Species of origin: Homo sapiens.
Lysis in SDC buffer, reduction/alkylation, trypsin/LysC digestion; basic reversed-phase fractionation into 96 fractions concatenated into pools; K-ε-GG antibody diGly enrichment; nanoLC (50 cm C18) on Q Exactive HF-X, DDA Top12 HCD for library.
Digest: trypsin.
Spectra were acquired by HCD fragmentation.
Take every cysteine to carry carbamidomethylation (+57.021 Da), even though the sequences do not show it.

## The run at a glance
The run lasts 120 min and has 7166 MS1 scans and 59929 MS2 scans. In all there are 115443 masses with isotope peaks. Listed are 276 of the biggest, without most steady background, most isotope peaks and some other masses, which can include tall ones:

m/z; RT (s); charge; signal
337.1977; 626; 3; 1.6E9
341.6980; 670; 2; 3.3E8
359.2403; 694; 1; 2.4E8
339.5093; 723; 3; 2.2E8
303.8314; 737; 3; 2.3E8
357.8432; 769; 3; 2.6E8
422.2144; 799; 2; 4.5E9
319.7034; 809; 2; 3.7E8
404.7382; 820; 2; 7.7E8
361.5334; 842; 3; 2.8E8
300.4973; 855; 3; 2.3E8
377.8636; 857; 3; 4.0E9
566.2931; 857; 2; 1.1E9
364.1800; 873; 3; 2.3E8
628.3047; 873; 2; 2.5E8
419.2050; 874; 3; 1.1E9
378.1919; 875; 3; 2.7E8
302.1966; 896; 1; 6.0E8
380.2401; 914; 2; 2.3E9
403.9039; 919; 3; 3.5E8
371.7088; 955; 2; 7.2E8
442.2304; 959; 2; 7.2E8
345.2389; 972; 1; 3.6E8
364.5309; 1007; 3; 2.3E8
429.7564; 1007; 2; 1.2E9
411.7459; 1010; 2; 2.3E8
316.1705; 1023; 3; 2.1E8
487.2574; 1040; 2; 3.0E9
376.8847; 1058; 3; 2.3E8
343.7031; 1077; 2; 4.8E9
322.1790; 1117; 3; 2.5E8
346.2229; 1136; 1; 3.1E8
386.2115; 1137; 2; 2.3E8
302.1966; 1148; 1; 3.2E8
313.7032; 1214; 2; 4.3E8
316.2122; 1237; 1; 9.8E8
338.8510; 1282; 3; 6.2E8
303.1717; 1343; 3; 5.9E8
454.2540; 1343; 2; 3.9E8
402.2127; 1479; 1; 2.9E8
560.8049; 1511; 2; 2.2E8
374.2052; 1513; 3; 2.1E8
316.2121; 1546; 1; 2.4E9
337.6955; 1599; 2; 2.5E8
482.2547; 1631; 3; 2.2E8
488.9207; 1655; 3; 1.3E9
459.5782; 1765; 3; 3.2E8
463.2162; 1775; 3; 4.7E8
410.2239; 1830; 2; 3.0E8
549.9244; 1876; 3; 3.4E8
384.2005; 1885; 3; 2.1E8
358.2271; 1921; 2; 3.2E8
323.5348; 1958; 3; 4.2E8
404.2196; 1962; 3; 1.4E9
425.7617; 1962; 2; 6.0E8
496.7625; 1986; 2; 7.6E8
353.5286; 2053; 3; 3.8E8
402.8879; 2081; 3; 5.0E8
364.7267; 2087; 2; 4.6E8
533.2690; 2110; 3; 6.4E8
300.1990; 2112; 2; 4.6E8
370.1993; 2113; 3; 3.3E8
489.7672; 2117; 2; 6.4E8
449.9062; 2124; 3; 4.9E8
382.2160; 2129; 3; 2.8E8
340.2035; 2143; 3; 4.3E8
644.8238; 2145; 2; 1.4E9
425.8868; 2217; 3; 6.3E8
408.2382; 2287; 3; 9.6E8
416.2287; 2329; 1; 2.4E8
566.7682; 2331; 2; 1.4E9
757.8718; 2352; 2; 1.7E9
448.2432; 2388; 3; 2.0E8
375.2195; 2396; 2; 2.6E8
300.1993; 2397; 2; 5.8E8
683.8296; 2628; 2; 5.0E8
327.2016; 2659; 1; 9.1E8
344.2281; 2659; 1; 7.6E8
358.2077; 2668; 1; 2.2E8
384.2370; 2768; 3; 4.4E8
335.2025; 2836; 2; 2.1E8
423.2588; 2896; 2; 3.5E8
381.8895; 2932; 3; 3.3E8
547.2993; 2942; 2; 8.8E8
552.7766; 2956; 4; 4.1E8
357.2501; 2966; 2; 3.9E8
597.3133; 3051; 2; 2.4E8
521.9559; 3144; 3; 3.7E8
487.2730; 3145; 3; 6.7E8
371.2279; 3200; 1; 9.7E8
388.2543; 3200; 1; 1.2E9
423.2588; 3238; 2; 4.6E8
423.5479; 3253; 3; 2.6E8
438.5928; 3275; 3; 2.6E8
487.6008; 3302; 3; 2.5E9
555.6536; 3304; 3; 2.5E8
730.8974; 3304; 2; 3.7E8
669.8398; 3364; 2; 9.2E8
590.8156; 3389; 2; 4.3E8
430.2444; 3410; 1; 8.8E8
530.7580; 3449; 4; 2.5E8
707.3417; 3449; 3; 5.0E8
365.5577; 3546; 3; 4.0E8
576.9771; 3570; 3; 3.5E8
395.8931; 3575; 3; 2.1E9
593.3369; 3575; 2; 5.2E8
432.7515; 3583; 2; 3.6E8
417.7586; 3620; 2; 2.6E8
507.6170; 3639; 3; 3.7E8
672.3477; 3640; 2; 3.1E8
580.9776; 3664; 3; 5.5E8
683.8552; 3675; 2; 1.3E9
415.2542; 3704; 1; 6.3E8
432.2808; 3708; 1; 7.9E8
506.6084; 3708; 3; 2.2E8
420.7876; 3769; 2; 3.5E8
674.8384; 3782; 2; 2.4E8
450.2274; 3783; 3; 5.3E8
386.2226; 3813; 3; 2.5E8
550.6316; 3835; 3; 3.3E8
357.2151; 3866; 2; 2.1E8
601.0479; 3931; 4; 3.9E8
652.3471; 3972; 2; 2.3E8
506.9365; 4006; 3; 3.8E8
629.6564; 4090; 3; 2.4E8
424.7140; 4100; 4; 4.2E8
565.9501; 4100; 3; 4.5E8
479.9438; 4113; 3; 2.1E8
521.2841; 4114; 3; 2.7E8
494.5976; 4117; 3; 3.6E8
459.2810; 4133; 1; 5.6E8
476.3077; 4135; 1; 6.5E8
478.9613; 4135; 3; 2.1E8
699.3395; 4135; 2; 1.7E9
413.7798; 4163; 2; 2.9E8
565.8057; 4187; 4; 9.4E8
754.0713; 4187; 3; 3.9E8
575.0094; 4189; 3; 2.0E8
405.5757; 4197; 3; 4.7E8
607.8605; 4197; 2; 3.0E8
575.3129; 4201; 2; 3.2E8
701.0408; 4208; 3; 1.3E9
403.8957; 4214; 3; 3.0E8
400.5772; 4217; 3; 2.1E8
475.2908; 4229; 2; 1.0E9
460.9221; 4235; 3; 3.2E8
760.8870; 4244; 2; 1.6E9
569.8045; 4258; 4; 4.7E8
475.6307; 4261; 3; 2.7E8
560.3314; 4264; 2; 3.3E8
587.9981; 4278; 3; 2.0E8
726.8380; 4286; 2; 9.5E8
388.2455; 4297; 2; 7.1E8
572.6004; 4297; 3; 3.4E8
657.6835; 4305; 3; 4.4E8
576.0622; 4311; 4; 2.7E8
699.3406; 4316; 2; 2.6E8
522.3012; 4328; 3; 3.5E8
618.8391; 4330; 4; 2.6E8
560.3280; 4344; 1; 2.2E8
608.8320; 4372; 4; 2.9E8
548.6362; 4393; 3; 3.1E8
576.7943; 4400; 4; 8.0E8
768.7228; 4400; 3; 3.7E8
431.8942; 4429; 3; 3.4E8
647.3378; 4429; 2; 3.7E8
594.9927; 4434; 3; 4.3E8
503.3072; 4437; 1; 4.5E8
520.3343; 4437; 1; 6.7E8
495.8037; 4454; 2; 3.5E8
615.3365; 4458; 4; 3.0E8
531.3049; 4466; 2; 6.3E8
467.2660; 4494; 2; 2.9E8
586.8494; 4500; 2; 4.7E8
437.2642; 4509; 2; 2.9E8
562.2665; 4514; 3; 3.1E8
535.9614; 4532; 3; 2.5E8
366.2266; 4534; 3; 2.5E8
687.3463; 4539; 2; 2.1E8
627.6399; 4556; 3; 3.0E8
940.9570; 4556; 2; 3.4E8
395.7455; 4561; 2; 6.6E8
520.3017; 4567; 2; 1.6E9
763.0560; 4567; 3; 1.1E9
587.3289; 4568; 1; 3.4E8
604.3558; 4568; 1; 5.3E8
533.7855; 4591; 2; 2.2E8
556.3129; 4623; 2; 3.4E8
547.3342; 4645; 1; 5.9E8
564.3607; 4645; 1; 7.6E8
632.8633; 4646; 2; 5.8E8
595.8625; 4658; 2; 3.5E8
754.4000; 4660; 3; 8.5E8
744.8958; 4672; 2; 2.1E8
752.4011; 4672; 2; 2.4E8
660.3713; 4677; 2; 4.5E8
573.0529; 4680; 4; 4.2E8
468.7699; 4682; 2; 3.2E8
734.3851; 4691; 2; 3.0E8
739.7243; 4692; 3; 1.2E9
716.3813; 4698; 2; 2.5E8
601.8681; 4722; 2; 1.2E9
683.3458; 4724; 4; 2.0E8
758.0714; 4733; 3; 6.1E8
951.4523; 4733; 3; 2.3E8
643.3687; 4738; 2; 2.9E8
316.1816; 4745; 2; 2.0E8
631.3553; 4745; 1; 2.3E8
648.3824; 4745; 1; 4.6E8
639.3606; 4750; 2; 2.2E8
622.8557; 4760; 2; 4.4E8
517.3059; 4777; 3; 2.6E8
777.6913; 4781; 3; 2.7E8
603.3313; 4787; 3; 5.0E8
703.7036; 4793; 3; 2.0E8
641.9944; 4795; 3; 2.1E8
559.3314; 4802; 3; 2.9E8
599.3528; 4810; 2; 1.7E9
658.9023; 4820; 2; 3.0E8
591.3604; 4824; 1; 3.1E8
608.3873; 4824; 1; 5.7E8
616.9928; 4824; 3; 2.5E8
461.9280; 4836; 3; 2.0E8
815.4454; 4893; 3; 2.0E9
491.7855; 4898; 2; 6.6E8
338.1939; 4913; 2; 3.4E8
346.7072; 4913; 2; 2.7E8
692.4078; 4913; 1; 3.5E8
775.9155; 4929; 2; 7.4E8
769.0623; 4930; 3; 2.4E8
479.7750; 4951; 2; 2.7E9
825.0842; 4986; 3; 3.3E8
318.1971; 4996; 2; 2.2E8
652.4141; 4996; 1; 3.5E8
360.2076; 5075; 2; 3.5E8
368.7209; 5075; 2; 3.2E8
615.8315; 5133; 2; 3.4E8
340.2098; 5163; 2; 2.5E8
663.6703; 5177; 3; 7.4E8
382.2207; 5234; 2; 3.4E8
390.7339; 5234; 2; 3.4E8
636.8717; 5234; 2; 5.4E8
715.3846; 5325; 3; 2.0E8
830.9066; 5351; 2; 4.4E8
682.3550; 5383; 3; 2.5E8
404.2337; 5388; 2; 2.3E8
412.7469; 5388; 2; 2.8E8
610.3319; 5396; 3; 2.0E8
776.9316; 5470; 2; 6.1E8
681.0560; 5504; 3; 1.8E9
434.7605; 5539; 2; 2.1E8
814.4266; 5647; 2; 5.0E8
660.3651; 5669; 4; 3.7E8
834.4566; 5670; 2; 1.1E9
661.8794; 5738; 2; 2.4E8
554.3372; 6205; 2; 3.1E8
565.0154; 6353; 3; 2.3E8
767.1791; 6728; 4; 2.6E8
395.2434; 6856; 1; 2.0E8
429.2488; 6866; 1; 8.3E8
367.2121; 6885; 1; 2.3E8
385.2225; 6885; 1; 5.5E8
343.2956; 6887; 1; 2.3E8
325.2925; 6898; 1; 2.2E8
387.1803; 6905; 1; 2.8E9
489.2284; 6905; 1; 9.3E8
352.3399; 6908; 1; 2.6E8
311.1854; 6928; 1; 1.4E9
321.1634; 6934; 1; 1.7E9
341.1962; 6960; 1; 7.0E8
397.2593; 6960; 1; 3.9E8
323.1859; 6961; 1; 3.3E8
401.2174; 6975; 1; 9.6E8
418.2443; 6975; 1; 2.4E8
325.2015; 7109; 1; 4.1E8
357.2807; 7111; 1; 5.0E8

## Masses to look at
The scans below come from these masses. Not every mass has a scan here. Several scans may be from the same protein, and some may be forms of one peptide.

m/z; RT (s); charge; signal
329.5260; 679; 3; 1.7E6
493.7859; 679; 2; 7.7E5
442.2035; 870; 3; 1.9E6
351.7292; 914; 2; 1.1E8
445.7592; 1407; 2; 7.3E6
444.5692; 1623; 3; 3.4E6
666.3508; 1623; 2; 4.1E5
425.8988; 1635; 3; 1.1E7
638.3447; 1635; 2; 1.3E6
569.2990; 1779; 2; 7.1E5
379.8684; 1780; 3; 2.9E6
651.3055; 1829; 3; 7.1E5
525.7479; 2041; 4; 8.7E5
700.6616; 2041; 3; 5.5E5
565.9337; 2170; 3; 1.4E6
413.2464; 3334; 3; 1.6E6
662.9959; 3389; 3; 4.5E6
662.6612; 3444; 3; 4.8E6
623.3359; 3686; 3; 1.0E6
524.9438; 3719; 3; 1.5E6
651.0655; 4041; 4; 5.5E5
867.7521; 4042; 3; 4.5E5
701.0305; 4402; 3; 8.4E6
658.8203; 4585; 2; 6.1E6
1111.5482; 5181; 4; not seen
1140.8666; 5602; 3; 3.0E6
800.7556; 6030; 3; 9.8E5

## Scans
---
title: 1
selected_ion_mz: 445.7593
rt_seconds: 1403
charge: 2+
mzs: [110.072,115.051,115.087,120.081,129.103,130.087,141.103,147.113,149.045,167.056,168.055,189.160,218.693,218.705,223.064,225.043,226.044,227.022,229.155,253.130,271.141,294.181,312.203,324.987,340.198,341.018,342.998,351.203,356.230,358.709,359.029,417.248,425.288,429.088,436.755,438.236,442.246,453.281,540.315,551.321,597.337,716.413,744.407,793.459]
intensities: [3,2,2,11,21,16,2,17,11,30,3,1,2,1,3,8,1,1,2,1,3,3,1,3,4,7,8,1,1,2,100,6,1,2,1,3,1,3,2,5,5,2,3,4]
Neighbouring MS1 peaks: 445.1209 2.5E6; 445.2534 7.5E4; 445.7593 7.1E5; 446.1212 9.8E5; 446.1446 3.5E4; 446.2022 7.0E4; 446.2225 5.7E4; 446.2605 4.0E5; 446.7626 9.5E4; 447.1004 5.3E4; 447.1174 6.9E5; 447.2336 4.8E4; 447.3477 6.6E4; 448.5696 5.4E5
Top hit: PK(gg)LSGFK - 99%
Ion assignments: {"F immonium": 120.081, "y(1)-H2O": 129.103, "y(1)-NH3": 130.087, "y(1)": 147.113, "y(2)": 294.181, "a(2)": 312.203, "b(2)": 340.198, "y(3)": 351.203, "a(3)": 425.288, "p-H2O++": 436.755, "y(4)": 438.236, "b(3)": 453.281, "b(4)": 540.315, "y(5)": 551.321, "b(5)": 597.337, "a(6)": 716.413, "b(6)": 744.407, "y(6)": 793.459}

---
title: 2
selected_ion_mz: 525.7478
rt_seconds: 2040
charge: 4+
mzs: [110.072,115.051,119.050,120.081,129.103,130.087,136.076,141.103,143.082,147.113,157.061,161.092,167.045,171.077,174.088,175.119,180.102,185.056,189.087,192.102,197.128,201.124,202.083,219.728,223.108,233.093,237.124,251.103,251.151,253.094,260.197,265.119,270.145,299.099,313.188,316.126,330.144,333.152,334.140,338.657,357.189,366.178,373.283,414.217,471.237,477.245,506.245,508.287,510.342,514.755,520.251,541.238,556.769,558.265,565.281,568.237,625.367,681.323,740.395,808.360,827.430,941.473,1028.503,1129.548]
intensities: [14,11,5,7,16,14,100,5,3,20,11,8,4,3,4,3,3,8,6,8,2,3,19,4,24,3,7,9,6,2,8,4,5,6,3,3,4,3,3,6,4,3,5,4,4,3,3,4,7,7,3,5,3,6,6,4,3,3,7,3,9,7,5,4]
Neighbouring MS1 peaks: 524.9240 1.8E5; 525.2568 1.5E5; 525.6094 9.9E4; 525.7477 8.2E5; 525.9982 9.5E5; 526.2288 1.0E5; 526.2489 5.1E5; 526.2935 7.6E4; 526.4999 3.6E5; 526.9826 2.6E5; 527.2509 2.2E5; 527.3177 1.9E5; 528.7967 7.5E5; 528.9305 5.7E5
Top hit: SNNK(gg)YSYTSNSDDHLLK - 99%
Ion assignments: {"H immonium": 110.072, "y(1)-H2O": 129.103, "y(1)-NH3": 130.087, "Y immonium": 136.076, "y(1)": 147.113, "int TS-CO": 161.092, "int TS-H2O": 171.077, "a(2)": 174.088, "b(2)-NH3": 185.056, "int TS": 189.087, "b(2)": 202.083, "int YS-CO": 223.108, "int YS-H2O": 233.093, "int YT-CO": 237.124, "int YS": 251.103, "int HL": 251.151, "int DH": 253.094, "y(2)": 260.197, "int YT": 265.119, "b(3)-NH3": 299.099, "y(5)++": 313.188, "b(3)": 316.126, "int NK(gg)": 357.189, "int DHL": 366.178, "y(3)": 373.283, "y(7)++": 414.217, "y(8)++": 471.237, "y(9)-NH3++": 506.245, "y(4)": 510.342, "y(9)++": 514.755, "int NK(gg)Y": 520.251, "b(4)-NH3": 541.238, "y(10)-NH3++": 556.769, "b(4)": 558.265, "y(10)++": 565.281, "y(5)": 625.367, "y(12)-H2O++": 681.323, "y(6)": 740.395, "b(6)": 808.360, "y(7)": 827.430, "y(8)": 941.473, "y(9)": 1028.503, "y(10)": 1129.548}

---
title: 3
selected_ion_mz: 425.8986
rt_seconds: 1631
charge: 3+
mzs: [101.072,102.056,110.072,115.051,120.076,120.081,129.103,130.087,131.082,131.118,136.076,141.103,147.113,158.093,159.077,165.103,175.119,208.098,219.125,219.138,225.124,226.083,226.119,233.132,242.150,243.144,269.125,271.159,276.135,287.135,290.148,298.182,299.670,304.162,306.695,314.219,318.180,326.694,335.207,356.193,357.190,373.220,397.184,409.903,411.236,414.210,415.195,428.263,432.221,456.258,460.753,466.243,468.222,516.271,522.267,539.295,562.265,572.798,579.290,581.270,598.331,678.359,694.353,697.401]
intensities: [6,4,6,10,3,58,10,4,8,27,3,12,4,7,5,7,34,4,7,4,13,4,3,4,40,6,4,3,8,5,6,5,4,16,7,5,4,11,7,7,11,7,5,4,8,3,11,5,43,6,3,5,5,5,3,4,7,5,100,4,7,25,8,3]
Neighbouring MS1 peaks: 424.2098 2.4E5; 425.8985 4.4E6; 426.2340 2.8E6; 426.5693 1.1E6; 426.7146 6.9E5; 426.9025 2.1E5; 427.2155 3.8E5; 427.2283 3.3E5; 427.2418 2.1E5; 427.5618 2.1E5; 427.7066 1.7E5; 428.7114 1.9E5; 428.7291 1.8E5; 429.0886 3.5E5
Top hit: LQNK(gg)VFQER - 99%
Ion assignments: {"Q immonium": 101.072, "E immonium": 102.056, "F immonium": 120.081, "y(1)-NH3": 158.093, "y(1)": 175.119, "y(3)-NH3++": 208.098, "b(2)-NH3": 225.124, "b(2)": 242.150, "int FQ": 276.135, "y(2)-NH3": 287.135, "y(4)++": 290.148, "b(4)++": 299.670, "y(2)": 304.162, "b(3)": 356.193, "int NK(gg)": 357.190, "y(3)-H2O": 414.210, "y(3)-NH3": 415.195, "y(3)": 432.221, "int NK(gg)V": 456.258, "y(6)++": 460.753, "y(4)-NH3": 562.265, "y(8)-H2O++": 572.798, "y(4)": 579.290, "b(4)": 598.331, "y(5)": 678.359, "b(5)": 697.401}

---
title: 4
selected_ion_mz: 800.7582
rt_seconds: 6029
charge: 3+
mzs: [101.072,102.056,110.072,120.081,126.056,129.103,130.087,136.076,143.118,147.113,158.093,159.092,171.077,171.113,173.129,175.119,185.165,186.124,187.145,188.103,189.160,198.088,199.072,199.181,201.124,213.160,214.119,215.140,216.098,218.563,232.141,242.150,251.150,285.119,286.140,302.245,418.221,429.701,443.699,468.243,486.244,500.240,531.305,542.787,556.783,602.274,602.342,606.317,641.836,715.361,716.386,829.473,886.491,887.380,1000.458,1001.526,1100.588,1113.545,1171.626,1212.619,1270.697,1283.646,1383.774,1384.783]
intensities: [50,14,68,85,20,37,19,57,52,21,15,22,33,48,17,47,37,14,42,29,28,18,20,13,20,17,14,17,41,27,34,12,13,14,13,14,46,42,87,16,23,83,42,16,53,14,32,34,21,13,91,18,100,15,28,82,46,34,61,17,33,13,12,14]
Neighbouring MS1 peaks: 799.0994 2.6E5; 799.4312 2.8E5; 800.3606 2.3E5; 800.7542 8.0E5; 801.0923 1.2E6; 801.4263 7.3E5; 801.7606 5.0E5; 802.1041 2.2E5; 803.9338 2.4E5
Top hit: QSSLGM(ox)FHLLVAVDGINALWGR - 99%
Ion assignments: {"a(1)": 101.072, "H immonium": 110.072, "F immonium": 120.081, "int LG-CO": 143.118, "y(1)-NH3": 158.093, "W immonium": 159.092, "int LG": 171.113, "int SL-CO": 173.129, "y(1)": 175.119, "int LV-CO": 185.165, "a(2)": 188.103, "b(2)-H2O": 198.088, "b(2)-NH3": 199.072, "int SL": 201.124, "int LV": 213.160, "b(2)": 216.098, "y(2)": 232.141, "int HL": 251.150, "b(3)-H2O": 285.119, "int AVD": 286.140, "y(3)": 418.221, "b(8)-H2O++": 443.699, "b(9)-H2O++": 500.240, "y(4)": 531.305, "b(10)-H2O++": 556.783, "y(5)": 602.342, "b(11)-H2O++": 606.317, "b(12)-H2O++": 641.836, "y(6)": 716.386, "y(7)": 829.473, "y(8)": 886.491, "b(8)-NH3": 887.380, "b(9)-NH3": 1000.458, "y(9)": 1001.526, "y(10)": 1100.588, "b(10)-NH3": 1113.545, "y(11)": 1171.626, "b(11)-NH3": 1212.619, "y(12)": 1270.697, "b(12)-NH3": 1283.646, "y(13)": 1383.774, "y(13) iso1": 1384.783}

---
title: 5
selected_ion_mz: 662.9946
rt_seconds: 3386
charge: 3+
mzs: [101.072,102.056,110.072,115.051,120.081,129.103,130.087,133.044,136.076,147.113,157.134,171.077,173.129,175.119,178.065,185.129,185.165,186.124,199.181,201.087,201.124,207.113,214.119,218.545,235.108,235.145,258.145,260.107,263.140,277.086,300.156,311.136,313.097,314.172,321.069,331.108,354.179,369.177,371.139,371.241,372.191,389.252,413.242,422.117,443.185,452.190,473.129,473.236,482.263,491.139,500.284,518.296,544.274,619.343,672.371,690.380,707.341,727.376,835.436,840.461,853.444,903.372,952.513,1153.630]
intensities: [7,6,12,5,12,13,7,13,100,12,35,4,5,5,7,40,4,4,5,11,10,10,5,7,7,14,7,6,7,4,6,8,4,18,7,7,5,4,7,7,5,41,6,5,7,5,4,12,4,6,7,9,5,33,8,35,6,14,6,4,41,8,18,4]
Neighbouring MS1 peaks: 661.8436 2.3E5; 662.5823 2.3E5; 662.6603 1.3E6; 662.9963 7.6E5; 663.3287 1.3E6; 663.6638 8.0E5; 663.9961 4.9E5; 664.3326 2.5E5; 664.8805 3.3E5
Top hit: LAEVCCTSIVYATEK(gg)K selected as M+1 - 85% / IAEVCCTSIVYATEK(gg)K selected as M+1 - 15%
Mass alone cannot separate the I and L versions.
Ion assignments (best match): {"E immonium": 102.056, "y(1)-H2O": 129.103, "y(1)-NH3": 130.087, "C(cam) immonium": 133.044, "Y immonium": 136.076, "y(1)": 147.113, "a(2)": 157.134, "int SI-CO": 173.129, "b(2)": 185.129, "int AE": 201.087, "int SI": 201.124, "int YA-CO": 207.113, "int YA": 235.108, "int VY-CO": 235.145, "int VC": 260.107, "int VY": 263.140, "int AEV": 300.156, "b(3)": 314.172, "int CC": 321.069, "int EK(gg)-H2O": 354.179, "y(2)-H2O": 371.241, "int EK(gg)": 372.191, "y(2)": 389.252, "b(4)": 413.242, "int CCT": 422.117, "int TEK(gg)": 473.236, "y(3)-H2O": 500.284, "y(3)": 518.296, "int ATEK(gg)": 544.274, "y(4)": 619.343, "y(5)-H2O": 672.371, "y(5)": 690.380, "y(6)-H2O": 835.436, "y(6)": 853.444, "b(8)-H2O": 903.372, "y(7)": 952.513}

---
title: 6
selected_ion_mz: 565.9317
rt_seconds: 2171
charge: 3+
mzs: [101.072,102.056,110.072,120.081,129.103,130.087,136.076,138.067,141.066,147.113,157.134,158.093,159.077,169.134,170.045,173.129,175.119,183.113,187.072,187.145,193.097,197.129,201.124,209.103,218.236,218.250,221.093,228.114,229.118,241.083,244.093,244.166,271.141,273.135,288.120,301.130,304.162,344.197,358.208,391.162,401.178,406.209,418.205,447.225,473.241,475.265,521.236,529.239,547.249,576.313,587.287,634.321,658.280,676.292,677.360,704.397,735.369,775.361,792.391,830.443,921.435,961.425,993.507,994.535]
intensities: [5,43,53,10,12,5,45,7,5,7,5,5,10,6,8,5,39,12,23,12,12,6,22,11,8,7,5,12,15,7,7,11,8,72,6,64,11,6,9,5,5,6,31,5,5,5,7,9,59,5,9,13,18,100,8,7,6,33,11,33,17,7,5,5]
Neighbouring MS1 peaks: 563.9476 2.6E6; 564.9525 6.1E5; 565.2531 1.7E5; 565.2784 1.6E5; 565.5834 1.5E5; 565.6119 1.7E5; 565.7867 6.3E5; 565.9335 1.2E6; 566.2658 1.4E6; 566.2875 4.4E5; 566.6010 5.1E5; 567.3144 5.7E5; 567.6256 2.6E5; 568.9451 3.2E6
Top hit: YK(gg)DLTGEVEENER - 99%
Ion assignments: {"E immonium": 102.056, "Y immonium": 136.076, "int TG-H2O": 141.066, "y(1)-NH3": 158.093, "int TG": 159.077, "y(1)": 175.119, "int GE": 187.072, "int DL-CO": 201.124, "int DL": 229.118, "int EN": 244.093, "int TGE": 288.120, "y(2)": 304.162, "y(3)-NH3": 401.178, "b(2)": 406.209, "y(3)": 418.205, "b(3)": 521.236, "y(4)-H2O": 529.239, "y(4)": 547.249, "b(4)": 634.321, "y(5)-H2O": 658.280, "y(5)": 676.292, "b(5)": 735.369, "y(6)": 775.361, "b(6)": 792.391, "b(7)": 921.435, "y(8)": 961.425}

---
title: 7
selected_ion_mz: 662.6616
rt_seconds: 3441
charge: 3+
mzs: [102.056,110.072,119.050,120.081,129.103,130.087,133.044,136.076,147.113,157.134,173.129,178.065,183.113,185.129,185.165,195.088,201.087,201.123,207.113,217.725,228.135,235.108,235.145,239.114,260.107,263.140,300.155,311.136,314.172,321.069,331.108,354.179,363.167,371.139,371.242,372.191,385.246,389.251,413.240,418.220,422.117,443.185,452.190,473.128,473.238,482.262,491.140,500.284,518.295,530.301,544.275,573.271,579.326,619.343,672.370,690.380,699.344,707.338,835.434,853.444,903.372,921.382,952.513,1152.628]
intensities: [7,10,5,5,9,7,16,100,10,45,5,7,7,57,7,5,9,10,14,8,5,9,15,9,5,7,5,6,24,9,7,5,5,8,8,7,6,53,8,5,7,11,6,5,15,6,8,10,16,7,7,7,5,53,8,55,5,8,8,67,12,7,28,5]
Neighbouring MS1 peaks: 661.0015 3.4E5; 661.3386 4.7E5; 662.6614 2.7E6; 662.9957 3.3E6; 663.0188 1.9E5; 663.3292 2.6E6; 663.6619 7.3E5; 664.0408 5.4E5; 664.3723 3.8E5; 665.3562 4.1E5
Top hit: LAEVCCTSIVYATEK(gg)K - 75% / IAEVCCTSIVYATEK(gg)K - 20%
Mass alone cannot separate the I and L versions.
Ion assignments (best match): {"E immonium": 102.056, "y(1)-H2O": 129.103, "y(1)-NH3": 130.087, "C(cam) immonium": 133.044, "Y immonium": 136.076, "y(1)": 147.113, "a(2)": 157.134, "int SI-CO": 173.129, "int SI-H2O": 183.113, "b(2)": 185.129, "int AE": 201.087, "int SI": 201.123, "int YA-CO": 207.113, "int YA": 235.108, "int VY-CO": 235.145, "int VC": 260.107, "int VY": 263.140, "int AEV": 300.155, "b(3)": 314.172, "int CC": 321.069, "int EK(gg)-H2O": 354.179, "y(2)-H2O": 371.242, "int EK(gg)": 372.191, "a(4)": 385.246, "y(2)": 389.251, "b(4)": 413.240, "y(6)-H2O++": 418.220, "int CCT": 422.117, "int TEK(gg)": 473.238, "y(3)-H2O": 500.284, "y(3)": 518.295, "int ATEK(gg)": 544.275, "b(5)": 573.271, "y(4)": 619.343, "y(5)-H2O": 672.370, "y(5)": 690.380, "y(6)-H2O": 835.434, "y(6)": 853.444, "b(8)-H2O": 903.372, "b(8)": 921.382, "y(7)": 952.513, "y(9)": 1152.628}

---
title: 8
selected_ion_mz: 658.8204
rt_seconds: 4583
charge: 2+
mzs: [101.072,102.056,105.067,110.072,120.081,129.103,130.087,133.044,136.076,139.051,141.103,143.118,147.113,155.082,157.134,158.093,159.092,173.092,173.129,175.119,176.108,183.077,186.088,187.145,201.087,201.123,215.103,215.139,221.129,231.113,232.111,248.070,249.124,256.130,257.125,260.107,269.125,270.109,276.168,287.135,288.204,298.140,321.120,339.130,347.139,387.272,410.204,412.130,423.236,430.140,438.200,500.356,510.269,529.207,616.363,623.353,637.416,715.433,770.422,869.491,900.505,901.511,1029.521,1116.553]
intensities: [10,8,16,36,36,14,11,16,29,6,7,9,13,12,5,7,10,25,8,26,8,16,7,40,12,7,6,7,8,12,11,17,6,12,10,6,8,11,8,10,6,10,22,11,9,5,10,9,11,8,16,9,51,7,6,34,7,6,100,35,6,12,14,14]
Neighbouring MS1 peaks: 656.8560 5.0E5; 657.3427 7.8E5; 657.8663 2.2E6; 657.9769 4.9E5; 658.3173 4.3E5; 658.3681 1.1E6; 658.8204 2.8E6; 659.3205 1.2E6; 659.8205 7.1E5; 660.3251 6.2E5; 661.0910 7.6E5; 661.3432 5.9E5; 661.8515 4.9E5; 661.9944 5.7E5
Top hit: EASCVFLSFTR - 99%
Ion assignments: {"a(1)": 102.056, "F immonium": 120.081, "C(cam) immonium": 133.044, "y(1)-NH3": 158.093, "a(2)": 173.092, "int LS-CO": 173.129, "y(1)": 175.119, "b(2)-H2O": 183.077, "b(2)": 201.087, "int LS": 201.123, "int FT-CO": 221.129, "int FT-H2O": 231.113, "int CV-CO": 232.111, "int SC": 248.070, "int FT": 249.124, "int CV": 260.107, "b(3)-H2O": 270.109, "y(2)": 276.168, "int SCV": 347.139, "y(3)": 423.236, "b(4)-H2O": 430.140, "y(4)": 510.269, "b(5)-H2O": 529.207, "y(5)": 623.353, "y(6)": 770.422, "y(7)": 869.491, "y(8)": 1029.521, "y(9)": 1116.553}

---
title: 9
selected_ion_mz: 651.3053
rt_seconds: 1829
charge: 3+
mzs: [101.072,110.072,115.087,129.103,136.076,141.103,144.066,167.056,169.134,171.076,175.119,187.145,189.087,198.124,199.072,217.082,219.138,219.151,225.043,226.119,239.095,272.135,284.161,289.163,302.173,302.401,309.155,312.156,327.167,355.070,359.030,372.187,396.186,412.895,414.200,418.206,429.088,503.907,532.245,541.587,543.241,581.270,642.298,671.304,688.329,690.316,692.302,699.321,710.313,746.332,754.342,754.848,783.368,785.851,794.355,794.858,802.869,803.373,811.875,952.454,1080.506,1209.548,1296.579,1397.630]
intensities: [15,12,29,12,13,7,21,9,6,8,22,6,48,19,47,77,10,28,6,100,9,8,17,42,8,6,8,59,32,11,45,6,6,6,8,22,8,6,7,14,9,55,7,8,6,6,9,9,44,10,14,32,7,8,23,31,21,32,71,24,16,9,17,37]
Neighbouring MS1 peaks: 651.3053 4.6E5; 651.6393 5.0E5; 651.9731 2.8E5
Top hit: DTIPQTSEQK(gg)EYENR - 99%
Ion assignments: {"Q immonium": 101.072, "Y immonium": 136.076, "y(1)": 175.119, "a(2)": 189.087, "int PQ-CO": 198.124, "b(2)-H2O": 199.072, "b(2)": 217.082, "int PQ": 226.119, "y(2)-NH3": 272.135, "y(2)": 289.163, "a(3)": 302.173, "int PQT-H2O": 309.155, "b(3)-H2O": 312.156, "int PQT": 327.167, "int K(gg)E": 372.187, "int PQTS": 414.200, "y(3)": 418.206, "y(7)-NH3++": 532.245, "y(12)+++": 541.587, "int PQTSE": 543.241, "y(4)": 581.270, "int PQTSEQ": 671.304, "y(10)-H2O++": 690.316, "y(5)-H2O": 692.302, "y(10)++": 699.321, "y(5)": 710.313, "y(11)-H2O++": 754.342, "y(12)-H2O++": 802.869, "y(12)-H2O++ iso1": 803.373, "y(12)++": 811.875, "y(6)": 952.454, "y(7)": 1080.506, "y(8)": 1209.548, "y(9)": 1296.579, "y(10)": 1397.630}

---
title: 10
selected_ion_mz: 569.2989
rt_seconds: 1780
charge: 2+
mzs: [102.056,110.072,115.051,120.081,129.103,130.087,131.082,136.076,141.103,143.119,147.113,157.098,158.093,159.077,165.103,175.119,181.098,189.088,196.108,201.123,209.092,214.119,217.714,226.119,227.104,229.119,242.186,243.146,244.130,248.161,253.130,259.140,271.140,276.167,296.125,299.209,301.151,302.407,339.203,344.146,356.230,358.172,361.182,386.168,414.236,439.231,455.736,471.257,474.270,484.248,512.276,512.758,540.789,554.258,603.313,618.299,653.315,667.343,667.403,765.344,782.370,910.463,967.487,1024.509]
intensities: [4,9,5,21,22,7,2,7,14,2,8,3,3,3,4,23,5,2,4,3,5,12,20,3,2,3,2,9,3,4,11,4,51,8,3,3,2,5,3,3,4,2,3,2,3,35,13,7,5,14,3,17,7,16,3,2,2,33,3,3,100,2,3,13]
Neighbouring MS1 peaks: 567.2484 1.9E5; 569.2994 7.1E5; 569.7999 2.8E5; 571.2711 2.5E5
Top hit: LK(gg)DLDYTR - 99%
Ion assignments: {"Y immonium": 136.076, "y(1)-NH3": 158.093, "y(1)": 175.119, "int DL-CO": 201.123, "int DL": 229.119, "y(2)-NH3": 259.140, "y(2)": 276.167, "b(2)-NH3": 339.203, "int DLD": 344.146, "b(2)": 356.230, "int K(gg)D": 358.172, "y(3)": 439.231, "b(3)": 471.257, "y(7)++": 512.758, "y(4)": 554.258, "y(5)": 667.343, "y(6)-NH3": 765.344, "y(6)": 782.370, "y(7)": 1024.509}

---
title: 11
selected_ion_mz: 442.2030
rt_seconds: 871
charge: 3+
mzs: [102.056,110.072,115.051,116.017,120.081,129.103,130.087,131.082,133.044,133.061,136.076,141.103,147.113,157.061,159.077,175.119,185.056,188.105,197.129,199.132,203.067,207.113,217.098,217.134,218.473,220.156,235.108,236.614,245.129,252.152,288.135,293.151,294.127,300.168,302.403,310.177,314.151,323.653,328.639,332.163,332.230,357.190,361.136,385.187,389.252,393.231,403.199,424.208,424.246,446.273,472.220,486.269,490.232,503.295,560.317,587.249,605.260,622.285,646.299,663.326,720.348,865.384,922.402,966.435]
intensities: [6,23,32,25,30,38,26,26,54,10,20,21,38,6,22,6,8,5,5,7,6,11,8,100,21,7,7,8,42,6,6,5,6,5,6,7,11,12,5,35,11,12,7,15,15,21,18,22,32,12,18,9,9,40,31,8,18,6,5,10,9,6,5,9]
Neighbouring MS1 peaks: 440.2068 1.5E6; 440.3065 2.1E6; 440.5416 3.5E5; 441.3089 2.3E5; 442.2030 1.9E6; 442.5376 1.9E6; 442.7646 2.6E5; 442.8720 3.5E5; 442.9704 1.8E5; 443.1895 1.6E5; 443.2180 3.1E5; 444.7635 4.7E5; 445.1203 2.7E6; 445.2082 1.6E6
Top hit: PFSASDCGNK(gg)K - 99%
Ion assignments: {"F immonium": 120.081, "y(1)-H2O": 129.103, "y(1)-NH3": 130.087, "int SA-CO": 131.082, "C(cam) immonium": 133.044, "y(1)": 147.113, "int SA": 159.077, "int SD-H2O": 185.056, "int SD": 203.067, "int FS-CO": 207.113, "int FS-H2O": 217.098, "a(2)": 217.134, "int FS": 235.108, "b(2)": 245.129, "y(3)++": 252.152, "b(3)-H2O": 314.151, "b(3)": 332.163, "int NK(gg)": 357.190, "int SASD": 361.136, "b(4)-H2O": 385.187, "y(2)": 389.252, "b(4)": 403.199, "b(5)-H2O": 472.220, "y(3)-NH3": 486.269, "b(5)": 490.232, "y(3)": 503.295, "y(4)": 560.317, "b(6)-H2O": 587.249, "b(6)": 605.260, "y(5)": 720.348, "y(7)": 922.402}

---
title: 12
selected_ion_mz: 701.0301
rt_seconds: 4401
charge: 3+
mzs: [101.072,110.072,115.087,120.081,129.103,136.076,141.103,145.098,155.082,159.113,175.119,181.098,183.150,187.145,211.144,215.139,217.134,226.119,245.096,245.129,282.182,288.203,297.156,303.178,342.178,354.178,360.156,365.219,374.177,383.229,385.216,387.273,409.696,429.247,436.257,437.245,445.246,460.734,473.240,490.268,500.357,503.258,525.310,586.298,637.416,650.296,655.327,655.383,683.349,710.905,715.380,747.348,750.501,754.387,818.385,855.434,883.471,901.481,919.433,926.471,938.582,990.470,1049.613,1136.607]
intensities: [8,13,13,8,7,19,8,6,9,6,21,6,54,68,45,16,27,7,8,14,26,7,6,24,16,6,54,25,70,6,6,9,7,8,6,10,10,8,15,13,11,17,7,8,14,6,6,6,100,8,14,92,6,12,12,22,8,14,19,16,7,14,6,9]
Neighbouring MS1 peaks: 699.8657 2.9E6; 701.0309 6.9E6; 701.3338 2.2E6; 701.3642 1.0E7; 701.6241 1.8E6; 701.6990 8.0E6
Top hit: PFDLK(gg)SVPLATAPM(ox)AEQR - 99%
Ion assignments: {"Q immonium": 101.072, "F immonium": 120.081, "y(1)": 175.119, "a(2)": 217.134, "b(2)": 245.129, "int PLA": 282.182, "y(2)": 303.178, "y(6)-CH4SO++": 342.178, "b(3)": 360.156, "y(6)++": 374.177, "int PLAT": 383.229, "y(7)++": 409.696, "int K(gg)SV": 429.247, "a(4)": 445.246, "b(4)": 473.240, "y(4)": 503.258, "y(5)-CH4SO": 586.298, "y(5)": 650.296, "y(6)-CH4SO": 683.349, "b(5)": 715.380, "y(6)": 747.348, "y(7)-CH4SO": 754.387, "y(7)": 818.385, "y(8)-CH4SO": 855.434, "b(7)-H2O": 883.471, "b(7)": 901.481, "y(8)": 919.433, "y(9)-CH4SO": 926.471, "y(9)": 990.470, "y(11)-CH4SO": 1136.607}

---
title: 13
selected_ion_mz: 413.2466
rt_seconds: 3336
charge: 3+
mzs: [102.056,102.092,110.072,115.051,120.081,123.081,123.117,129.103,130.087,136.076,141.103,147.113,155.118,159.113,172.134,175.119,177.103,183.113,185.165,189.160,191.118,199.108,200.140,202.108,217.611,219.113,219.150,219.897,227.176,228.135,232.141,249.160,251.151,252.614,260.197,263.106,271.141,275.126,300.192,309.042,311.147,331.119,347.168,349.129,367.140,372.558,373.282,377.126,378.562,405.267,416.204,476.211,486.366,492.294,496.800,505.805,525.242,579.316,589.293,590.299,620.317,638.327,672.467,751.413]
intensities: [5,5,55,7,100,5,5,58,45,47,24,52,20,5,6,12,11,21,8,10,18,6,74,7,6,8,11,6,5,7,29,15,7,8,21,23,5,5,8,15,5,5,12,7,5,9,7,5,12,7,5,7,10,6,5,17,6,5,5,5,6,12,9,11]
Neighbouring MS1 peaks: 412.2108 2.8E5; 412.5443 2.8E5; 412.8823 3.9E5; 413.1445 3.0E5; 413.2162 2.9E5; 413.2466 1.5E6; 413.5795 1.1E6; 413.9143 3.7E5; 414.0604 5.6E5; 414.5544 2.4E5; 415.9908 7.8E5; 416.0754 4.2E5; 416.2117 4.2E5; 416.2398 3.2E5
Top hit: NIGGSHSVLLLK - 99%
Ion assignments: {"H immonium": 110.072, "y(1)-H2O": 129.103, "y(1)-NH3": 130.087, "y(1)": 147.113, "a(2)": 200.140, "b(2)": 228.135, "y(2)": 260.197, "b(6)-NH3++": 275.126, "int SVL": 300.192, "y(3)": 373.282, "y(7)++": 405.267, "y(4)": 486.366, "y(10)-H2O++": 496.800, "y(10)++": 505.805, "y(6)": 672.467}

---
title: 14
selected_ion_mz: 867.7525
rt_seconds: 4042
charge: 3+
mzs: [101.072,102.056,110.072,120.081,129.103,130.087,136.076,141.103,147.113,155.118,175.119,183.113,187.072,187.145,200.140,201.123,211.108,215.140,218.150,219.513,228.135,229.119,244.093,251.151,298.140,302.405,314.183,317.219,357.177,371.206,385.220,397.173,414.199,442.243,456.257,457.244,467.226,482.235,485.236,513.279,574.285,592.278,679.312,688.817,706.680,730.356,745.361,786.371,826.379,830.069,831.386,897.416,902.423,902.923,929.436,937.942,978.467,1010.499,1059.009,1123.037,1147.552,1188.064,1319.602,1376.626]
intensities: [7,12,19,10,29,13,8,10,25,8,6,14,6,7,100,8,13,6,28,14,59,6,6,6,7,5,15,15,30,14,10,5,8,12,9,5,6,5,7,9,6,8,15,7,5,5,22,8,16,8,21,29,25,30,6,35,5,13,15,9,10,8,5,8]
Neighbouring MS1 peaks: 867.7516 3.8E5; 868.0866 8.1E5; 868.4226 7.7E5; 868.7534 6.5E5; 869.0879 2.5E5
Top hit: NLEGAK(gg)AAAGDLGGDHLAFSCDVAK - 99%
Ion assignments: {"E immonium": 102.056, "H immonium": 110.072, "F immonium": 120.081, "y(1)-H2O": 129.103, "y(1)-NH3": 130.087, "y(1)": 147.113, "int EG": 187.072, "a(2)": 200.140, "y(2)-NH3": 201.123, "b(2)-NH3": 211.108, "y(2)": 218.150, "b(2)": 228.135, "int DL": 229.119, "int AGD": 244.093, "int HL": 251.151, "int AK(gg)": 314.183, "y(3)": 317.219, "b(3)": 357.177, "int GAK(gg)": 371.206, "int AK(gg)A": 385.220, "b(4)-NH3": 397.173, "b(4)": 414.199, "int GAK(gg)A": 442.243, "int AK(gg)AA": 456.257, "a(5)": 457.244, "b(5)-H2O": 467.226, "b(5)": 485.236, "y(10)++": 574.285, "y(5)": 592.278, "y(6)": 679.312, "y(13)++": 688.817, "y(14)++": 745.361, "y(7)": 826.379, "y(16)++": 831.386, "y(8)": 897.416, "y(18)++": 902.423, "y(18)++ iso1": 902.923, "y(19)-NH3++": 929.436, "y(19)++": 937.942, "y(9)": 1010.499, "y(20)++": 1059.009, "y(22)++": 1123.037, "y(10)": 1147.552, "y(12)": 1319.602, "y(13)": 1376.626}

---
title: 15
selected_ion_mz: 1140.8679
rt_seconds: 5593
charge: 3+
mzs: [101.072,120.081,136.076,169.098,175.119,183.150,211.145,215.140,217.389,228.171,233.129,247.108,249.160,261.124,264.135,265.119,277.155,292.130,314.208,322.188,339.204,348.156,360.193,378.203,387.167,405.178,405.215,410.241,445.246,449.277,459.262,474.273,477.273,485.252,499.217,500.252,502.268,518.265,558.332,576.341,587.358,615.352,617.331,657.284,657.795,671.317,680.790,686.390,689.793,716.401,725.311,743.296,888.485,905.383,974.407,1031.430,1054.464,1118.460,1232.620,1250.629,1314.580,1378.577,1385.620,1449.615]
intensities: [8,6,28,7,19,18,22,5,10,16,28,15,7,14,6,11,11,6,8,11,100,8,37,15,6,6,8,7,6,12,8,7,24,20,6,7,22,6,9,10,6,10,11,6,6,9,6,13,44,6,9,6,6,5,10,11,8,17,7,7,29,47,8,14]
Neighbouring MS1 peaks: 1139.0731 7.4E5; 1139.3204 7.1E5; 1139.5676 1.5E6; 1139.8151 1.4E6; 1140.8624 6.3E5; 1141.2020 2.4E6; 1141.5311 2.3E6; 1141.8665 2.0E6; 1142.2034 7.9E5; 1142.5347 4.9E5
Top hit: unknown

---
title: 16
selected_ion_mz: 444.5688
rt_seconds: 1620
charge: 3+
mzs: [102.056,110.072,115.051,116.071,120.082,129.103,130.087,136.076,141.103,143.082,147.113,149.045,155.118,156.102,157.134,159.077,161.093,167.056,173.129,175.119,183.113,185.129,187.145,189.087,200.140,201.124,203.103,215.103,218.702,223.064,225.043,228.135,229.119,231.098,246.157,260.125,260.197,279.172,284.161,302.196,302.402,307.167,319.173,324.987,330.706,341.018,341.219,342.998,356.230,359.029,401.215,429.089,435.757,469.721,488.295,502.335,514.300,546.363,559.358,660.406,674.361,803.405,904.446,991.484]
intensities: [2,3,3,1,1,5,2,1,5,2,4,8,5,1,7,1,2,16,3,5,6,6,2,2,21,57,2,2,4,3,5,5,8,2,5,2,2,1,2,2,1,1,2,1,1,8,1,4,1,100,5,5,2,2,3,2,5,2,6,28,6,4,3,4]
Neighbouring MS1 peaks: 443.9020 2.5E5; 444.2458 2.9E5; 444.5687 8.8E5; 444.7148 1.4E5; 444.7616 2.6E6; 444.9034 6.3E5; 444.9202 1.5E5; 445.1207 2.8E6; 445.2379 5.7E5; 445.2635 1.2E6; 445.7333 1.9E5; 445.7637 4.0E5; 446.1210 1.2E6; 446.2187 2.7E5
Top hit: NIISTEDAK(gg)AR - 90%
Ion assignments: {"E immonium": 102.056, "y(1)": 175.119, "a(2)": 200.140, "b(2)": 228.135, "y(2)": 246.157, "b(3)": 341.219, "y(3)": 488.295, "y(5)": 674.361, "y(6)": 803.405, "y(7)": 904.446, "y(8)": 991.484}

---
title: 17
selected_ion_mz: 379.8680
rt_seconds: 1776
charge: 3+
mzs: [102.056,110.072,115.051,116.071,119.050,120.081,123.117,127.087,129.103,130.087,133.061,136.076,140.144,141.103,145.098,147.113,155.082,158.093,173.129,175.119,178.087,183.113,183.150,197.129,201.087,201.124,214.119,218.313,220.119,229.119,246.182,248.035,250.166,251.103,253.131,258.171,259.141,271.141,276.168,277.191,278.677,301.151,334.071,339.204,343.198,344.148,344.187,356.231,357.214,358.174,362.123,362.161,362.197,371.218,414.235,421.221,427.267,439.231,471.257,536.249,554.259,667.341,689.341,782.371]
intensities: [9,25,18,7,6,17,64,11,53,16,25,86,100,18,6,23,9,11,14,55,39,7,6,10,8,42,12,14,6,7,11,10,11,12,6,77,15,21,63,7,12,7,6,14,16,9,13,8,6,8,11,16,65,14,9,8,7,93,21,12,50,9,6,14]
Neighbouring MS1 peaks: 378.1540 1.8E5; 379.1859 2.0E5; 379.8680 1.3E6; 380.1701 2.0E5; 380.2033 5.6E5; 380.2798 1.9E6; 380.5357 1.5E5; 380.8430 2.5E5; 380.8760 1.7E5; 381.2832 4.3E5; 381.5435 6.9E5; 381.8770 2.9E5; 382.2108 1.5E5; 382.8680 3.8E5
The same neutral mass as scan 10, in a different charge state and at about the same time. The peaks in common include scan 10's b(2), b(3), y(1), y(2), y(3), y(4), y(5) and y(6).
Top hit: LK(gg)DLDYTR - 99%
Ion assignments: {"Y immonium": 136.076, "y(1)-NH3": 158.093, "y(1)": 175.119, "y(3)++": 220.119, "y(2)-NH3": 259.141, "y(2)": 276.168, "b(2)-NH3": 339.204, "int DLD": 344.148, "b(2)": 356.231, "y(3)-H2O": 421.221, "y(3)": 439.231, "b(3)": 471.257, "y(4)-H2O": 536.249, "y(4)": 554.259, "y(5)": 667.341, "y(6)": 782.371}

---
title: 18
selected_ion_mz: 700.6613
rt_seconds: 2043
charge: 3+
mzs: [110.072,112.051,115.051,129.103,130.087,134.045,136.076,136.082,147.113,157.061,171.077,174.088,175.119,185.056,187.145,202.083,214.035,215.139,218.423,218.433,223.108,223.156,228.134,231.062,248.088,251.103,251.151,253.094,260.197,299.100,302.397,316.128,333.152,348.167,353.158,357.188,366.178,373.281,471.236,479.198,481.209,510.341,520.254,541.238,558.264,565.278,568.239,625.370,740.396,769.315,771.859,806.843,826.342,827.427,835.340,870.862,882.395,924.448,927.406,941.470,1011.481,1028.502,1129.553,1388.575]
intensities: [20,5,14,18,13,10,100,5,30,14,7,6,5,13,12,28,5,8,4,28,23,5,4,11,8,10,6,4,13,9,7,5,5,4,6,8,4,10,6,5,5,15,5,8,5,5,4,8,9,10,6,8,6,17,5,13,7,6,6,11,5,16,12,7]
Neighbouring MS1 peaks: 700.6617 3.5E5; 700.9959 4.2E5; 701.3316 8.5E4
Same neutral mass as scan 2, at another charge and at about the same time. Shared peaks include that scan's y(5), y(6), y(7), y(8), y(8)++, y(9), y(10) and y(10)++.
Top hit: SNNK(gg)YSYTSNSDDHLLK - 99%
Ion assignments: {"H immonium": 110.072, "y(1)-H2O": 129.103, "y(1)-NH3": 130.087, "Y immonium": 136.076, "y(1)": 147.113, "a(2)": 174.088, "b(2)-NH3": 185.056, "y(3)++": 187.145, "b(2)": 202.083, "int YS-CO": 223.108, "int HL-CO": 223.156, "int DD": 231.062, "int YS": 251.103, "int HL": 251.151, "int DH": 253.094, "y(2)": 260.197, "b(3)-NH3": 299.100, "b(3)": 316.128, "int NK(gg)": 357.188, "int DHL": 366.178, "y(3)": 373.281, "y(8)++": 471.236, "int DDHL": 481.209, "y(4)": 510.341, "int NK(gg)Y": 520.254, "b(4)-NH3": 541.238, "b(4)": 558.264, "y(10)++": 565.278, "y(5)": 625.370, "y(6)": 740.396, "y(13)++": 771.859, "y(7)": 827.427, "y(8)-NH3": 924.448, "y(8)": 941.470, "y(9)-NH3": 1011.481, "y(9)": 1028.502, "y(10)": 1129.553}

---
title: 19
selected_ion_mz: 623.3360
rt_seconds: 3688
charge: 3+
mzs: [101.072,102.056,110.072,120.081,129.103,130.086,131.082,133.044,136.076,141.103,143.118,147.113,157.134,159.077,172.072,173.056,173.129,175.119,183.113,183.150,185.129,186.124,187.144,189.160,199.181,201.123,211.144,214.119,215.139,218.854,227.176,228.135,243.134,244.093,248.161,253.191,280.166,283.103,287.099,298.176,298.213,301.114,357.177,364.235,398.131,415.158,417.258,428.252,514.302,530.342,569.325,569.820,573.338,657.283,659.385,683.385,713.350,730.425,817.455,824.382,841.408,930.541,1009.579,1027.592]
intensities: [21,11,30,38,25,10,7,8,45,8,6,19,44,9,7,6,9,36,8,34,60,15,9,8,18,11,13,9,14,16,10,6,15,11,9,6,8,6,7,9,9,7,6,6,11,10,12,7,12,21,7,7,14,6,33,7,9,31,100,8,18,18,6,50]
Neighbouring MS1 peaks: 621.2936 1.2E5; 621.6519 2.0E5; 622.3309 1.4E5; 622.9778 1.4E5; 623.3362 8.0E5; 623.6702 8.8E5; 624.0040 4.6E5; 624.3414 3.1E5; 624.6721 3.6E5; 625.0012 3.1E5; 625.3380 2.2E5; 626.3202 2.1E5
Top hit: IAIENGDQPLSAELK(gg)R - 99%
Ion assignments: {"Q immonium": 101.072, "E immonium": 102.056, "int SA-CO": 131.082, "a(2)": 157.134, "int SA": 159.077, "int NG": 172.072, "int GD": 173.056, "int LS-CO": 173.129, "y(1)": 175.119, "int LS-H2O": 183.113, "int PL-CO": 183.150, "b(2)": 185.129, "int LS": 201.123, "int PL": 211.144, "int IE-CO": 215.139, "int IE": 243.134, "int EN": 244.093, "int PLS-H2O": 280.166, "int ENG-H2O": 283.103, "int NGD": 287.099, "int PLS": 298.176, "b(3)": 298.213, "int ENG": 301.114, "int IEN": 357.177, "int NGDQ": 415.158, "y(2)": 417.258, "y(8)++": 514.302, "y(3)": 530.342, "y(9)-H2O++": 569.325, "y(9)-NH3++": 569.820, "y(4)": 659.385, "b(7)": 713.350, "y(5)": 730.425, "y(6)": 817.455, "b(8)-NH3": 824.382, "b(8)": 841.408, "y(7)": 930.541, "y(8)-H2O": 1009.579, "y(8)": 1027.592}

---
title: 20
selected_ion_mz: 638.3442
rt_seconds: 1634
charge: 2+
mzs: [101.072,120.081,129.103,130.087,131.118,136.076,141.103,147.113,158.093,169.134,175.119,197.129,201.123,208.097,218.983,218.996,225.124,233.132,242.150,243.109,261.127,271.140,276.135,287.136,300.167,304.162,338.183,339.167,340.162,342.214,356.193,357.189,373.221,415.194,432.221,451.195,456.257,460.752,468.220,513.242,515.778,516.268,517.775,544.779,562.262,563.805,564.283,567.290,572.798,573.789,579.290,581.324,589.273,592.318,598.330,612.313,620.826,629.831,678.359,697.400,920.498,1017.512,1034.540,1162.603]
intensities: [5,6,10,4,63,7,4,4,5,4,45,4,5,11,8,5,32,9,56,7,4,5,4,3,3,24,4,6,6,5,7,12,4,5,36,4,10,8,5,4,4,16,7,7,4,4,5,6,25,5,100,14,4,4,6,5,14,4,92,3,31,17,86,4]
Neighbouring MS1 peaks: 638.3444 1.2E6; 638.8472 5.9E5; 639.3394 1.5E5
The same neutral mass as scan 3, in a different charge state and at about the same time. The peaks in common include that scan's b(4), b(5), y(1), y(2), y(3), y(4), y(5) and y(6)++.
Top hit: LQNK(gg)VFQER - 99%
Ion assignments: {"Q immonium": 101.072, "F immonium": 120.081, "y(1)-NH3": 158.093, "y(1)": 175.119, "b(2)-NH3": 225.124, "b(2)": 242.150, "int QN": 243.109, "int FQ": 276.135, "y(2)-NH3": 287.136, "y(2)": 304.162, "b(3)-H2O": 338.183, "b(3)-NH3": 339.167, "int K(gg)V": 342.214, "b(3)": 356.193, "int NK(gg)": 357.189, "y(3)-NH3": 415.194, "y(3)": 432.221, "int NK(gg)V": 456.257, "y(6)++": 460.752, "y(7)++": 517.775, "y(4)-NH3": 562.262, "y(8)-H2O++": 572.798, "y(4)": 579.290, "b(4)": 598.330, "p-NH3++": 629.831, "y(5)": 678.359, "b(5)": 697.400, "y(6)": 920.498, "y(7)-NH3": 1017.512, "y(7)": 1034.540, "y(8)": 1162.603}

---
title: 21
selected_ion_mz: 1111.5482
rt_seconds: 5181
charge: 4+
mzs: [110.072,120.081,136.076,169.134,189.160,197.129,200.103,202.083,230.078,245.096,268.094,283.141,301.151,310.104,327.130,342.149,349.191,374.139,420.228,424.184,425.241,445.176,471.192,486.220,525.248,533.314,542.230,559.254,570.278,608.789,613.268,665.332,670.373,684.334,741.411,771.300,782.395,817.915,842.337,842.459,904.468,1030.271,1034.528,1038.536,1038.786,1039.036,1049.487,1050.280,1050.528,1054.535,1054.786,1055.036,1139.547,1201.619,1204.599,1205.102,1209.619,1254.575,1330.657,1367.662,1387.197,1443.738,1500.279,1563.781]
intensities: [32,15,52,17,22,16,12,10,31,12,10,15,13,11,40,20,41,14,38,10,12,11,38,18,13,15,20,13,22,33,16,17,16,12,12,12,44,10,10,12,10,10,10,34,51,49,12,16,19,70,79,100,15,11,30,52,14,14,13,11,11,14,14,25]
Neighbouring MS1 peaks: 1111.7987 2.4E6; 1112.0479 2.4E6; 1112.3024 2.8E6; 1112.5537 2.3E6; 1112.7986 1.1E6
Top hit: unassigned

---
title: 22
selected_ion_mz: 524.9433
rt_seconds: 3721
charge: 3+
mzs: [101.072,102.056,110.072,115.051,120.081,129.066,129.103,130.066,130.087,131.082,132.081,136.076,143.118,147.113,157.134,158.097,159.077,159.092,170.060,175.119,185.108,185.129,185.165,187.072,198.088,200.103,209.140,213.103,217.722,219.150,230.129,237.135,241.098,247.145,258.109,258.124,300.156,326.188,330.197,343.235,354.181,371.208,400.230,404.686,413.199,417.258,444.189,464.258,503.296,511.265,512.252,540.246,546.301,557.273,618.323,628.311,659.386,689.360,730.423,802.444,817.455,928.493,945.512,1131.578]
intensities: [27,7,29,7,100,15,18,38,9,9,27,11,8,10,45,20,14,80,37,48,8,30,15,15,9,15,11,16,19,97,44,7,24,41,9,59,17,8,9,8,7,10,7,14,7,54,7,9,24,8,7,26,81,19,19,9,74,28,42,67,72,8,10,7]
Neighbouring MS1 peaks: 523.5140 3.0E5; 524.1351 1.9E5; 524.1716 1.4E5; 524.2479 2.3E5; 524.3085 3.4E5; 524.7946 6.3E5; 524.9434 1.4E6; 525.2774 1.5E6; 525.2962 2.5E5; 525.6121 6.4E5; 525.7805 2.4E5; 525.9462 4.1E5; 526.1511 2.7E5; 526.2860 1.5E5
Top hit: WAIADAQSAIEK(gg)R - 99%
Ion assignments: {"Q immonium": 101.072, "E immonium": 102.056, "W immonium": 159.092, "y(1)": 175.119, "a(2)": 230.129, "int ADA": 258.109, "b(2)": 258.124, "int IAD": 300.156, "y(4)++": 330.197, "b(3)": 371.208, "y(2)-NH3": 400.230, "y(2)": 417.258, "y(7)-H2O++": 464.258, "y(3)": 546.301, "b(5)": 557.273, "b(6)": 628.311, "y(4)": 659.386, "y(5)": 730.423, "y(6)": 817.455, "y(7)-NH3": 928.493, "y(7)": 945.512, "y(9)": 1131.578}

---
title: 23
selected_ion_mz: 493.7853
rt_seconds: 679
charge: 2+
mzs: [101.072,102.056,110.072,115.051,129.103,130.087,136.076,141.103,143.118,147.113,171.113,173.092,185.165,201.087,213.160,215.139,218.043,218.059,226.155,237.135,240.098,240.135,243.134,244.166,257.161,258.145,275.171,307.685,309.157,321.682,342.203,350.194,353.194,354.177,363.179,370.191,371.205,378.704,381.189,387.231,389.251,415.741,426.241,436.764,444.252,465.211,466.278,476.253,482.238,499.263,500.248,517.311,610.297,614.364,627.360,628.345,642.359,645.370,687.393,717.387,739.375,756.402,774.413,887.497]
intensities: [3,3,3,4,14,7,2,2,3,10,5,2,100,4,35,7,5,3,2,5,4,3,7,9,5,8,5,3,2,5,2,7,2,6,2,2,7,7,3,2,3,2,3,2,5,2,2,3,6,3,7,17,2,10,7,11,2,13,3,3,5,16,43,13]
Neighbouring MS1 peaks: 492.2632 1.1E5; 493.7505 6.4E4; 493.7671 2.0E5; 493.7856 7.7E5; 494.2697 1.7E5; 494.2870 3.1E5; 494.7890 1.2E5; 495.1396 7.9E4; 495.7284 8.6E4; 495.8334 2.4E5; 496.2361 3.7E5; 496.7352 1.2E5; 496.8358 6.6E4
Top hit: VLEQK(gg)QK - 99%
Ion assignments: {"Q immonium": 101.072, "E immonium": 102.056, "y(1)-H2O": 129.103, "y(1)-NH3": 130.087, "y(1)": 147.113, "a(2)": 185.165, "b(2)": 213.160, "int LE-CO": 215.139, "int LE": 243.134, "y(2)-H2O": 257.161, "y(2)-NH3": 258.145, "y(2)": 275.171, "b(3)": 342.203, "int QK(gg)": 371.205, "y(5)-H2O++": 378.704, "y(6)++": 444.252, "int EQK(gg)-H2O": 482.238, "int QK(gg)Q": 499.263, "int EQK(gg)": 500.248, "y(3)": 517.311, "y(4)-H2O": 627.360, "y(4)-NH3": 628.345, "y(4)": 645.370, "y(5)-H2O": 756.402, "y(5)": 774.413, "y(6)": 887.497}

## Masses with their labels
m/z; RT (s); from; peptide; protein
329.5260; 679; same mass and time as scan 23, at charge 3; VLEQK(gg)QK; COPG1 (or a close relative)
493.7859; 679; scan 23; VLEQK(gg)QK; COPG1 (or a close relative)
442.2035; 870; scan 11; PFSASDCGNK(gg)K; FRRS1
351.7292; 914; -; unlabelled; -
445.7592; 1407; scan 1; PK(gg)LSGFK; TNFAIP1
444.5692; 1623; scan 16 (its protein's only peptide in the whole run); NIISTEDAK(gg)AR; C9orf78 (rests on one peptide)
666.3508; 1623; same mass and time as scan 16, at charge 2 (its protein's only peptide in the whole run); NIISTEDAK(gg)AR; C9orf78 (rests on one peptide)
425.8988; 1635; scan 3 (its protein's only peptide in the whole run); LQNK(gg)VFQER; UBXN6 (rests on one peptide)
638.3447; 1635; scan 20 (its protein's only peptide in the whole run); LQNK(gg)VFQER; UBXN6 (rests on one peptide)
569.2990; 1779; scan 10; LK(gg)DLDYTR; SMCR8
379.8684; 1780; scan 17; LK(gg)DLDYTR; SMCR8
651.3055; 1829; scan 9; DTIPQTSEQK(gg)EYENR; SYNRG
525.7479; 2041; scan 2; SNNK(gg)YSYTSNSDDHLLK; TNFAIP1
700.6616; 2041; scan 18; SNNK(gg)YSYTSNSDDHLLK; TNFAIP1
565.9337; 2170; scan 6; YK(gg)DLTGEVEENER; SYNRG
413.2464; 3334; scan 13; NIGGSHSVLLLK; FRRS1
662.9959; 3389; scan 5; LAEVCCTSIVYATEK(gg)K selected as M+1; TNFAIP1 (or a close relative)
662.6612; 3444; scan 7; LAEVCCTSIVYATEK(gg)K (I or L uncertain); TNFAIP1 (or a close relative)
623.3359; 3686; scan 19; IAIENGDQPLSAELK(gg)R; SOS1
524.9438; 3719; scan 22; WAIADAQSAIEK(gg)R; SOS1 (or a close relative)
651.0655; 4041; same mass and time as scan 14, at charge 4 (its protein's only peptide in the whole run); NLEGAK(gg)AAAGDLGGDHLAFSCDVAK; CBR4 (rests on one peptide)
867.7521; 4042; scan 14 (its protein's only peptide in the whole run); NLEGAK(gg)AAAGDLGGDHLAFSCDVAK; CBR4 (rests on one peptide)
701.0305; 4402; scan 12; PFDLK(gg)SVPLATAPM(ox)AEQR; COPG1
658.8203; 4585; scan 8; EASCVFLSFTR; FRRS1
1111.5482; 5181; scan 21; unlabelled; -
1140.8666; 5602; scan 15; unlabelled; -
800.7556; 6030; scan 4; QSSLGM(ox)FHLLVAVDGINALWGR; DAP3

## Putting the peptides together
- Scans 1, 2, 5, 7 and 18: 3 peptides of BTB/POZ domain-containing adapter for CUL3-mediated RhoA degradation protein 2 (TNFAIP1, Q13829). These scans cover residues 15-21, 165-181 and 220-235 of its 316 residues. 1 of the peptides could also come from a close relative.
- Scans 6 and 9: 2 peptides of Synergin gamma (SYNRG, Q9UMZ2). These scans cover residues 969-983 and 1114-1126 of its 1314 residues.
- Scans 8, 11 and 13: 3 peptides of Ferric-chelate reductase 1 (FRRS1, Q6ZNA5). These scans cover residues 192-202, 216-226 and 360-371 of its 592 residues.
- Scans 12 and 23: 2 peptides of Coatomer subunit gamma-1 (COPG1, Q9Y678). These scans cover residues 534-540 and 573-590 of its 874 residues. 1 of the peptides could also come from a close relative.
- Scans 19 and 22: 2 peptides of Son of sevenless homolog 1 (SOS1, Q07889). These scans cover residues 85-97 and 661-676 of its 1333 residues. 1 of the peptides could also come from a close relative.